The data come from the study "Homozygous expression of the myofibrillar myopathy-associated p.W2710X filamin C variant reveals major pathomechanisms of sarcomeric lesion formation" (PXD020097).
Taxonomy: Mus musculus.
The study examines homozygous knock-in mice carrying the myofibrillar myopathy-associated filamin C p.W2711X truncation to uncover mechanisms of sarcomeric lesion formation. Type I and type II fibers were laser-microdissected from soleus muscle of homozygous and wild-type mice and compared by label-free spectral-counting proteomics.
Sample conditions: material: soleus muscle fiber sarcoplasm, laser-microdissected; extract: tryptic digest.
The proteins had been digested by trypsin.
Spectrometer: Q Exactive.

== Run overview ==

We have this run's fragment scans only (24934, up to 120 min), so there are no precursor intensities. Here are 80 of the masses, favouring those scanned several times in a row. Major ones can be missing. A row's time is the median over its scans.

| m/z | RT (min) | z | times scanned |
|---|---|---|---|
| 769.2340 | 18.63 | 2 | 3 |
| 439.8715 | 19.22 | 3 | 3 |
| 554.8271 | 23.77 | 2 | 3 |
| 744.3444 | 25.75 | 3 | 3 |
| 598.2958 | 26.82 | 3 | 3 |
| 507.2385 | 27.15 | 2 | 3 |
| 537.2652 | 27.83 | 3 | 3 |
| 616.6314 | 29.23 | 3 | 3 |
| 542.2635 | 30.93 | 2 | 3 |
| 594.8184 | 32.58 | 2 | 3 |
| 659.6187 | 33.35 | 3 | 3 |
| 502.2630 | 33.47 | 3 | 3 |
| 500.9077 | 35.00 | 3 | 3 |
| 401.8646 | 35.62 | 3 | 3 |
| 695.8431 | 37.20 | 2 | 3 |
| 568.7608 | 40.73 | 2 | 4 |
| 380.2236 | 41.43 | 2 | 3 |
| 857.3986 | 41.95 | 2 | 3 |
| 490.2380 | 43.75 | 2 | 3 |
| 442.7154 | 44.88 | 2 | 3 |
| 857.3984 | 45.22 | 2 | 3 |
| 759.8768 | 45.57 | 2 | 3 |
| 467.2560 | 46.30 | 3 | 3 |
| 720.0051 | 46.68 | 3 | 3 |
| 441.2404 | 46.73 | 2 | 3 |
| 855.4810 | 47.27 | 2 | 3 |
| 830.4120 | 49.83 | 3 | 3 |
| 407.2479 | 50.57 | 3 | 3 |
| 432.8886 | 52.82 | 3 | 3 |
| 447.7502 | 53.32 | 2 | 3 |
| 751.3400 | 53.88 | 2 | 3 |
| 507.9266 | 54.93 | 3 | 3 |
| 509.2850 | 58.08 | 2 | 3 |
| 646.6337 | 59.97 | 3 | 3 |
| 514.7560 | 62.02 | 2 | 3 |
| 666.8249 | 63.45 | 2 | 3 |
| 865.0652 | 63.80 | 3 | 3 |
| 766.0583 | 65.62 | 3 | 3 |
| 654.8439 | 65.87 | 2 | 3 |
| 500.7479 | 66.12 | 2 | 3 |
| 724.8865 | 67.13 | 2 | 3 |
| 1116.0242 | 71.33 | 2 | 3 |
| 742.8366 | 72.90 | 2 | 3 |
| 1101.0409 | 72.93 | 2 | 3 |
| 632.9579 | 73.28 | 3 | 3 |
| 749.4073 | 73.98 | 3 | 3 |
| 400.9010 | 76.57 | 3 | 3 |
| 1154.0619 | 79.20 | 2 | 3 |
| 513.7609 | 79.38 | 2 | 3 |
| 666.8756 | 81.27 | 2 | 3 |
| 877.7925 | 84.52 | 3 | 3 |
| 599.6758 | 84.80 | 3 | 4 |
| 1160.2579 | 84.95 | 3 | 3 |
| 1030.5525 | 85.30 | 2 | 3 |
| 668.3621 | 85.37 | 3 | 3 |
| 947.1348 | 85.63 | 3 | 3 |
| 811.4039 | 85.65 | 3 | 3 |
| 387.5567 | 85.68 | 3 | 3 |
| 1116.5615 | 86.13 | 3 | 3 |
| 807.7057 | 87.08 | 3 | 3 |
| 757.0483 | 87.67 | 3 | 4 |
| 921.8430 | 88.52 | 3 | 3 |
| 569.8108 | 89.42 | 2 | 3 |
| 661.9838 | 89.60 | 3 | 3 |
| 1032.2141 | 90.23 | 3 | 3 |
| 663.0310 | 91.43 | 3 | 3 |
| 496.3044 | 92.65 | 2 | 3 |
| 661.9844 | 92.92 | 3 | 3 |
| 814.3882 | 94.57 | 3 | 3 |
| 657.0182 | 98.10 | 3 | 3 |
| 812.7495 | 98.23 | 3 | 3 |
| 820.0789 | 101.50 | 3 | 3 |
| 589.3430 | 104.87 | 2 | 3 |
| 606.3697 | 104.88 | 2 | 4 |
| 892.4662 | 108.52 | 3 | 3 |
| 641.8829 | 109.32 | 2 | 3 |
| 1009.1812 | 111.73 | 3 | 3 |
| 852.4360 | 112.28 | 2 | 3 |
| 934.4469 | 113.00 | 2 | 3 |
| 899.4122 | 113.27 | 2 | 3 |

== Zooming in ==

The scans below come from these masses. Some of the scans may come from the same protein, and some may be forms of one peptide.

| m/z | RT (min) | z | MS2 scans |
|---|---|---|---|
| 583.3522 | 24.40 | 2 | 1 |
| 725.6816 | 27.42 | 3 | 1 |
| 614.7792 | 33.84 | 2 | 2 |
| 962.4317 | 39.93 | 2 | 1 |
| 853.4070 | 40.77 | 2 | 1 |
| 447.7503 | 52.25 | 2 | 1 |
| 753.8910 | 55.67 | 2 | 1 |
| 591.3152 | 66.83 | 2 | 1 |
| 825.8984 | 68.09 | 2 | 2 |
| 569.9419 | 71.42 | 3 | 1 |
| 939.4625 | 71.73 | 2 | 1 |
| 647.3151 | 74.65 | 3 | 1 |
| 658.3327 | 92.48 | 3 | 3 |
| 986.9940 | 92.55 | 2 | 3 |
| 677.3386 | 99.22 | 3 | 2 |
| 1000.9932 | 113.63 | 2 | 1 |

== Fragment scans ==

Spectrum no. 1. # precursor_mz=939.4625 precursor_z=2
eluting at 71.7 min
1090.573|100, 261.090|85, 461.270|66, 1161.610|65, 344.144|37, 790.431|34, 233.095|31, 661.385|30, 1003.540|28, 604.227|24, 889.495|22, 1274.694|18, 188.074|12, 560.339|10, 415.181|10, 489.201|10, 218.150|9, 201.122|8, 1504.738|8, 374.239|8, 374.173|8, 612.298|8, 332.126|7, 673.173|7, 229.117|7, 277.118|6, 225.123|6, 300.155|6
Potential peptides: {"MEIDDLASNVETVSK[+27.9949]AK": "90%"}
Protein: Myosin-2 (Myh2, G3UW82)
Fragment assignments:
y2	218.150
y3	374.239
y4	461.270
y5	560.339
y6	661.385
y7	790.431
y8	889.495
y9	1003.540
y10	1090.573
y11	1161.610
y12	1274.694
y14	1504.738
b2	261.090
b3	374.173
b4	489.201
b5	604.227
y2-NH3	201.122
a2	233.095
internal-ID	229.117
internal-DLA	300.155
internal-IDD	344.144
internal-DDLA	415.181

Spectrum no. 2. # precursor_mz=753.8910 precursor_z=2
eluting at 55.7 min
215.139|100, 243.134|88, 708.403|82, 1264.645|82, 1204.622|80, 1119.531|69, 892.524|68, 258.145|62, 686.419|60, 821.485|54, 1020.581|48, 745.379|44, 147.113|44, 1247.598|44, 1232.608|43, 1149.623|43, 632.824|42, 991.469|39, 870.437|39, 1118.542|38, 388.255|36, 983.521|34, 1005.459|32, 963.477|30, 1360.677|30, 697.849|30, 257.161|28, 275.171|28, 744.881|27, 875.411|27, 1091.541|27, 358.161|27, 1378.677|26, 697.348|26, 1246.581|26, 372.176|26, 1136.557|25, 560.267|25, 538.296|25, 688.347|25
Potential peptides: unassigned

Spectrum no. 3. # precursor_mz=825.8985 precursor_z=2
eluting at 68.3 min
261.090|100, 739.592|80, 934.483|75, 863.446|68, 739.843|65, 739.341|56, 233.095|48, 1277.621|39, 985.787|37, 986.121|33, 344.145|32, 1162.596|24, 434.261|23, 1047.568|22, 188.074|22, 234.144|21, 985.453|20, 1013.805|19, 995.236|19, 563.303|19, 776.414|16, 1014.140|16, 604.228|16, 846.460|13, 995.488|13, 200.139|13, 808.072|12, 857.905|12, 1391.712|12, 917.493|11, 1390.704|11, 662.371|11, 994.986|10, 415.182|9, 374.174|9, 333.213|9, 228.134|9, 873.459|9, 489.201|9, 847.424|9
Compared with scan 1, the neutral mass is about 227.13 Da lighter. Shared peaks include that scan's b2, b3, b4 and b5. Moved by the same mass: that scan's y4 to 234.144 (y2 here), y5 to 333.213 (y3 here), y6 to 434.261 (y4 here), y7 to 563.303 (y5 here), y8 to 662.371 (y6 here).
Potential peptides: {"MEIDDLASNVETVSK": "99%"}
Protein: Myosin-2 (Myh2, G3UW82)
Fragment assignments:
y2	234.144
y3	333.213
y4	434.261
y5	563.303
y6	662.371
y7	776.414
y8	863.446
y9	934.483
y10	1047.568
y11	1162.596
y12	1277.621
y13	1390.704
b2	261.090
b3	374.174
b4	489.201
b5	604.228
a2	233.095
internal-IDD	344.145
internal-DDLA	415.182
y13 iso1	1391.712

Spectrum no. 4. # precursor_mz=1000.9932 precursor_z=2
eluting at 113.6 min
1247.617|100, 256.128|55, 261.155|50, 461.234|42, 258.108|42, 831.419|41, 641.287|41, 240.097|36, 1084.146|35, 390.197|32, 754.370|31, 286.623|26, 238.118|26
Potential peptides: {"[+27.9949]-NLQQEISDLTEQIAEGGK": "35%", "none of these": "65%"}
Protein: Myosin-2 (Myh2, G3UW82) (or a close relative), if the peptide is right
Fragment assignments:
y3	261.155
y4	390.197
y5	461.234
y8	831.419
y12	1247.617
b2	256.128
b5	641.287
b6	754.370
b2-H2O	238.118
internal-QE-H2O	240.097
internal-QE	258.108

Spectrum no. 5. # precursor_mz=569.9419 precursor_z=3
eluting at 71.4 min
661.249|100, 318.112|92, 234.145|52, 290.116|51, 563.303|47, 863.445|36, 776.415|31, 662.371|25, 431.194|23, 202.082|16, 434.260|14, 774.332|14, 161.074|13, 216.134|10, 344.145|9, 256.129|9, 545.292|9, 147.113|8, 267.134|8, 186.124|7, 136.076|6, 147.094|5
Relative to scan 3, the neutral mass is about 57.02 Da heavier. Shared peaks include scan 3's y2, y4, y5, y6, y7 and y8. Shifted by that mass: that scan's b2 to 318.112, b3 to 431.194, b5 to 661.249.
Potential peptides: {"[+57.0215]-MEIDDLASNVETVSK": "70%", "none of these": "30%"}
Protein: Myosin-2 (Myh2, G3UW82), if the peptide is right
Fragment assignments:
y1	147.113
y2	234.145
y4	434.260
y5	563.303
y6	662.371
y7	776.415
y8	863.445
b2	318.112
b3	431.194
b5	661.249
b6	774.332
y2-H2O	216.134
y5-H2O	545.292
a1	161.074
a2	290.116
internal-SN	202.082
internal-IDD	344.145

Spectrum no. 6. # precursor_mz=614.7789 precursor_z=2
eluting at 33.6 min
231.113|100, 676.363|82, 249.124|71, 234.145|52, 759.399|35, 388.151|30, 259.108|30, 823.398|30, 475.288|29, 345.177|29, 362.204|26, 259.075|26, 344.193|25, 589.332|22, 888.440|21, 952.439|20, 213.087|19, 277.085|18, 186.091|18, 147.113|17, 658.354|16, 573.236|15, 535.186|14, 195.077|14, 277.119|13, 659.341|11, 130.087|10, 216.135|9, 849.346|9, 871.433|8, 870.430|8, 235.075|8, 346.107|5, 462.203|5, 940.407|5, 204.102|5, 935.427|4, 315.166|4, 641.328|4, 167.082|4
Potential peptides: {"EFEM[+15.9949]SNLQSK": "99%"}
Protein: Myosin-2 (Myh2, G3UW82) (or a close relative)
Fragment assignments:
y1	147.113
y2	234.145
y3	362.204
y4	475.288
y5	589.332
y6	676.363
y7	823.398
y8	952.439
b2	277.119
y1-NH3	130.087
y2-H2O	216.135
y3-H2O	344.193
y3-NH3	345.177
y6-H2O	658.354
y6-NH3	659.341
y7-CH4SO	759.399
y8-CH4SO	888.440
b2-H2O	259.108
b3-H2O	388.151
b4-H2O	535.186
b7-H2O	849.346
a2	249.124
internal-M[+15.9949]S	235.075
internal-EM[+15.9949]-H2O	259.075
internal-EM[+15.9949]	277.085
internal-SNL	315.166
internal-M[+15.9949]SNL	462.203

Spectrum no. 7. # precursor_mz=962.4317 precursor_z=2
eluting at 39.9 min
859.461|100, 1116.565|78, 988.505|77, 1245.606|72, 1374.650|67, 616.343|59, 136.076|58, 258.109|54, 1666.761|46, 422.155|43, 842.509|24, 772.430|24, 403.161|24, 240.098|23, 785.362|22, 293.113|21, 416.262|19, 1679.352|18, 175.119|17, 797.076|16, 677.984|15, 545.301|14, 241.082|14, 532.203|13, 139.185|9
Potential peptides: {"EQYEEEQESK[+27.9949]AELQR": "90%"}
Protein: Myosin-2 (Myh2, G3UW82)
Fragment assignments:
y1	175.119
y3	416.262
y4	545.301
y5	616.343
y6	772.430
y7	859.461
y8	988.505
y9	1116.565
y10	1245.606
y11	1374.650
y13	1666.761
b2	258.109
b2-H2O	240.098
b2-NH3	241.082
b3-H2O	403.161
b4-H2O	532.203
internal-YE	293.113
internal-YEE	422.155
imm. Y	136.076

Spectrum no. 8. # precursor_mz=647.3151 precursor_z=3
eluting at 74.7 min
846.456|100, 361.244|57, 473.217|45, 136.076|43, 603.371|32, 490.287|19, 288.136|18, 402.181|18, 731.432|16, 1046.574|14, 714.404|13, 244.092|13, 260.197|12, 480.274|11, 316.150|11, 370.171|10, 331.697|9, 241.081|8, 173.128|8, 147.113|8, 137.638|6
Potential peptides: {"MK[+27.9949]NAYEESLDQLETLK": "80%", "[+27.9949]-MKNAYEESLDQLETLK": "10%"}
The doubt is over which residue is modified.
Protein: Myosin-2 (Myh2, G3UW82)
Fragment assignments, taking the likeliest candidate:
y1	147.113
y2	260.197
y3	361.244
y4	490.287
y5	603.371
y6	731.432
y7	846.456
y8++	480.274
y9	1046.574
b2	288.136
b3	402.181
b4	473.217
y6-NH3	714.404
internal-DQ	244.092
internal-SLD	316.150
imm. Y	136.076

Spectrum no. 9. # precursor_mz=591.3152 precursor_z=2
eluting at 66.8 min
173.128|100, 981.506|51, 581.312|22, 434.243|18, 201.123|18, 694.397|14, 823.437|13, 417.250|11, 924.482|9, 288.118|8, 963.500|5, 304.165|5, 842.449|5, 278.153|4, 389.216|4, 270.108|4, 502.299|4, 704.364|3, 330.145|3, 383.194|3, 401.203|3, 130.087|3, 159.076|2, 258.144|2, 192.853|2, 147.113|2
Potential peptides: {"SLGTELFK[+27.9949]MK": "90%"}
Protein: Myosin-2 (Myh2, G3UW82)
Fragment assignments:
y1	147.113
y2	278.153
y3	434.243
y4	581.312
y5	694.397
y6	823.437
y7	924.482
y8	981.506
b2	201.123
b3	258.144
y1-NH3	130.087
y8-H2O	963.500
a2	173.128
internal-GT	159.076
internal-GTE-H2O	270.108
internal-GTE	288.118
internal-FK[+27.9949]	304.165
internal-LGTE	401.203
internal-LFK[+27.9949]	417.250

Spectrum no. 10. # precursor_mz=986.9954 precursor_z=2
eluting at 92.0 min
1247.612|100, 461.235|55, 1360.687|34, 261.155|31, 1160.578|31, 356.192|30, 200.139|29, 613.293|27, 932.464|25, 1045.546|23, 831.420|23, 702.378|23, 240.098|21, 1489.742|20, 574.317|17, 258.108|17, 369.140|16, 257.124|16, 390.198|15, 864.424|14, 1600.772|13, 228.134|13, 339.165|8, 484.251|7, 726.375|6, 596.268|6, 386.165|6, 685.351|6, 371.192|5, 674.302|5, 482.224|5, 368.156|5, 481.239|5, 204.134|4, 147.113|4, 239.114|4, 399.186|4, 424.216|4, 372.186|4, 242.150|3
Potential peptides: {"NLQQEISDLTEQIAEGGK": "99%"}
Protein: Myosin-2 (Myh2, G3UW82) (or a close relative)
Fragment assignments:
y1	147.113
y2	204.134
y3	261.155
y4	390.198
y5	461.235
y6	574.317
y7	702.378
y8	831.420
y9	932.464
y10	1045.546
y11	1160.578
y12	1247.612
y13	1360.687
y14	1489.742
b2	228.134
b3	356.192
b4	484.251
b5	613.293
b6	726.375
y4-H2O	372.186
y7-NH3	685.351
y15-NH3	1600.772
y16-H2O++	864.424
b3-NH3	339.165
b5-NH3	596.268
a2	200.139
internal-QE-H2O	240.098
internal-LQ	242.150
internal-QQ	257.124
internal-QE	258.108
internal-QQE-H2O	368.156
internal-QEI	371.192
internal-QQE	386.165

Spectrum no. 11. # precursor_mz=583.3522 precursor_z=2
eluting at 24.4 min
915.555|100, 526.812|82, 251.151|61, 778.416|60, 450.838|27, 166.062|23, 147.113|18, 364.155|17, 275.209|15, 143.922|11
Potential peptides: {"IHELEK[+27.9949]IKK": "85%", "none of these": "15%"}
Protein: Myosin-2 (Myh2, G3UW82) (or a close relative)
Fragment assignments:
y1	147.113
y2	275.209
y7	915.555
y8++	526.812
b2	251.151
b6	778.416

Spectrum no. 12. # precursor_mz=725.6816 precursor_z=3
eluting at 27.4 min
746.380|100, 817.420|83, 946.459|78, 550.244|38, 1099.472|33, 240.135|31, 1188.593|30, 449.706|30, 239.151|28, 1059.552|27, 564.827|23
Potential peptides: {"QKYEETHAELEASQK[+27.9949]EAR": "40%", "none of these": "60%"}
Protein: Myosin-2 (Myh2, G3UW82), if the peptide is right
Fragment assignments:
y6	746.380
y7	817.420
y8	946.459
y9	1059.552
y10	1188.593
b2-H2O	239.151
b2-NH3	240.135
b7-H2O++	449.706
b9-NH3	1099.472
b9-NH3++	550.244

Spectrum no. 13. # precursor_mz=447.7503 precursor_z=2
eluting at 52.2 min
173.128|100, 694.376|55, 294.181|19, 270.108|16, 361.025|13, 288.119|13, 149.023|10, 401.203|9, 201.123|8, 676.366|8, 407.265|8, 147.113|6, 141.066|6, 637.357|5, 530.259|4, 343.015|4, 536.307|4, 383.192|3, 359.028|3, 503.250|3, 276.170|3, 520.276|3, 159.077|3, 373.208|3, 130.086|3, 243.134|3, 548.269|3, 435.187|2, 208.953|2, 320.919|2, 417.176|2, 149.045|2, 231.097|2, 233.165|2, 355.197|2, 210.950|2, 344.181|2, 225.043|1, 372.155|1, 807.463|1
Against scan 9, the neutral mass is about 287.13 Da lighter. The peaks in common include scan 9's b2 and y1. Shifted by that mass: that scan's y4 to 294.181 (y2 here), y5 to 407.265 (y3 here), y6 to 536.307 (y4 here), y7 to 637.357 (y5 here), y8 to 694.376 (y6 here).
Potential peptides: {"SLGTELFK": "99%"}
Protein: Myosin-2 (Myh2, G3UW82)
Fragment assignments:
y1	147.113
y2	294.181
y3	407.265
y4	536.307
y5	637.357
y6	694.376
y7	807.463
b2	201.123
y1-NH3	130.086
y2-H2O	276.170
y6-H2O	676.366
a2	173.128
internal-GT-H2O	141.066
internal-GT	159.077
internal-TE	231.097
internal-EL	243.134
internal-GTE-H2O	270.108
internal-GTE	288.119
internal-TEL	344.181
internal-LGTE	401.203

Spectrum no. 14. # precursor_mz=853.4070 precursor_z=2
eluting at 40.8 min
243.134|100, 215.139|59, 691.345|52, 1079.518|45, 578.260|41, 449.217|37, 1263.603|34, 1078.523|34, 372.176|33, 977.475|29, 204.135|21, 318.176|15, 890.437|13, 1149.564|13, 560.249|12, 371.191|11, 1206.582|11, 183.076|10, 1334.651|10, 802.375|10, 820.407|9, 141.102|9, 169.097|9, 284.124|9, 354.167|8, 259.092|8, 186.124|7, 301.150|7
Potential peptides: no confident match

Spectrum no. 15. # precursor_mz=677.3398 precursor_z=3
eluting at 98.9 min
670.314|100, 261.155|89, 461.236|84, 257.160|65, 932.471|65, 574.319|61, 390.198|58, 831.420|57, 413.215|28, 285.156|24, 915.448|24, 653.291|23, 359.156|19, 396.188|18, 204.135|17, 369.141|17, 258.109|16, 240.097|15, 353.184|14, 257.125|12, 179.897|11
Compared with scan 10, the neutral mass is about 57.02 Da heavier. Shared peaks include scan 10's y2, y3, y4, y5, y6, y8 and y9. Shifted by that mass: scan 10's b2 to 285.156, b3 to 413.215, b5 to 670.314.
Potential peptides: {"[+57.0215]-NLQQEISDLTEQIAEGGK": "65%", "none of these": "35%"}
Protein: Myosin-2 (Myh2, G3UW82) (or a close relative), if the peptide is right
Fragment assignments:
y2	204.135
y3	261.155
y4	390.198
y5	461.236
y6	574.319
y8	831.420
y9	932.471
b2	285.156
b3	413.215
b5	670.314
y9-NH3	915.448
b3-NH3	396.188
b5-NH3	653.291
a2	257.160
internal-QE-H2O	240.097
internal-QQ	257.125
internal-QE	258.109
internal-TEQ	359.156

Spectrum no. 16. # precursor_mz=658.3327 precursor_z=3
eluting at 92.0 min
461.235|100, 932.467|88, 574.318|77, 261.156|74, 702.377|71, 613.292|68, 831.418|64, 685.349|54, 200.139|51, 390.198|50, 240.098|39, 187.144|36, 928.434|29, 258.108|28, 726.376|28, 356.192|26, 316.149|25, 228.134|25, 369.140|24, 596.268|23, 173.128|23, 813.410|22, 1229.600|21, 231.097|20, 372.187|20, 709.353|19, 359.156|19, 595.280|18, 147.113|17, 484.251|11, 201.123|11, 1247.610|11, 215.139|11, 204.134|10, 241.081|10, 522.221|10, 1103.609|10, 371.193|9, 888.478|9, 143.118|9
Same neutral mass as scan 10, in a different charge state and at about the same time. Shared peaks include that scan's y3, y4, y5, y6, y7, y8, y9 and y12.
Potential peptides: {"NLQQEISDLTEQIAEGGK": "99%"}
Protein: Myosin-2 (Myh2, G3UW82) (or a close relative)
Fragment assignments:
y1	147.113
y2	204.134
y3	261.156
y4	390.198
y5	461.235
y6	574.318
y7	702.377
y8	831.418
y9	932.467
y12	1247.610
b2	228.134
b3	356.192
b4	484.251
b5	613.292
b6	726.376
b7	813.410
b8	928.434
y4-H2O	372.187
y7-NH3	685.349
y12-H2O	1229.600
b5-H2O	595.280
b5-NH3	596.268
b6-NH3	709.353
a2	200.139
internal-IS-CO	173.128
internal-LT-CO	187.144
internal-IS	201.123
internal-LT	215.139
internal-TE	231.097
internal-QE-H2O	240.098
internal-QE	258.108
internal-ISD	316.149
internal-TEQ	359.156
internal-QEI	371.193

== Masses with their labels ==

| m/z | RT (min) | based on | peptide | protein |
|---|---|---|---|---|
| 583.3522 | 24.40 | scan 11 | IHELEK[+27.9949]IKK | Myh2 (or a close relative) |
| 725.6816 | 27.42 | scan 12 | QKYEETHAELEASQK[+27.9949]EAR (only a guess) | Myh2, if the peptide is right |
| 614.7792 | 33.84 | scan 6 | EFEM[+15.9949]SNLQSK | Myh2 (or a close relative) |
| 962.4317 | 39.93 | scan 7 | EQYEEEQESK[+27.9949]AELQR | Myh2 |
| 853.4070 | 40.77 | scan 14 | unknown | - |
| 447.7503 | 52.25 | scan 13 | SLGTELFK | Myh2 |
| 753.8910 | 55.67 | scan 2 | unknown | - |
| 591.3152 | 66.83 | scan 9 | SLGTELFK[+27.9949]MK | Myh2 |
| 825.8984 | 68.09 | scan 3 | MEIDDLASNVETVSK | Myh2 |
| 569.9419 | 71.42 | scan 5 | [+57.0215]-MEIDDLASNVETVSK (uncertain) | Myh2, if the peptide is right |
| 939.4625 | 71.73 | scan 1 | MEIDDLASNVETVSK[+27.9949]AK | Myh2 |
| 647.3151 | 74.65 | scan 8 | MK[+27.9949]NAYEESLDQLETLK (site uncertain) | Myh2 |
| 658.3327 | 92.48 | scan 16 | NLQQEISDLTEQIAEGGK | Myh2 (or a close relative) |
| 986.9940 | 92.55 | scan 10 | NLQQEISDLTEQIAEGGK | Myh2 (or a close relative) |
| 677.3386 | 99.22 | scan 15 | [+57.0215]-NLQQEISDLTEQIAEGGK (uncertain) | Myh2 (or a close relative), if the peptide is right |
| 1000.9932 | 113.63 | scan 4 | [+27.9949]-NLQQEISDLTEQIAEGGK (only a guess) | Myh2 (or a close relative), if the peptide is right |

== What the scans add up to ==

- Scans 1, 3, 6, 7, 8, 9, 10, 11, 13 and 16: 9 peptides of Myosin-2 (Myh2, G3UW82). These scans cover residues 1091-1100, 1233-1249, 1352-1366, 1483-1506, 1511-1528 and 1530-1538 of its 1942 residues. 3 of the peptides could also come from a close relative. Scans 4, 5, 12 and 15 may belong here too.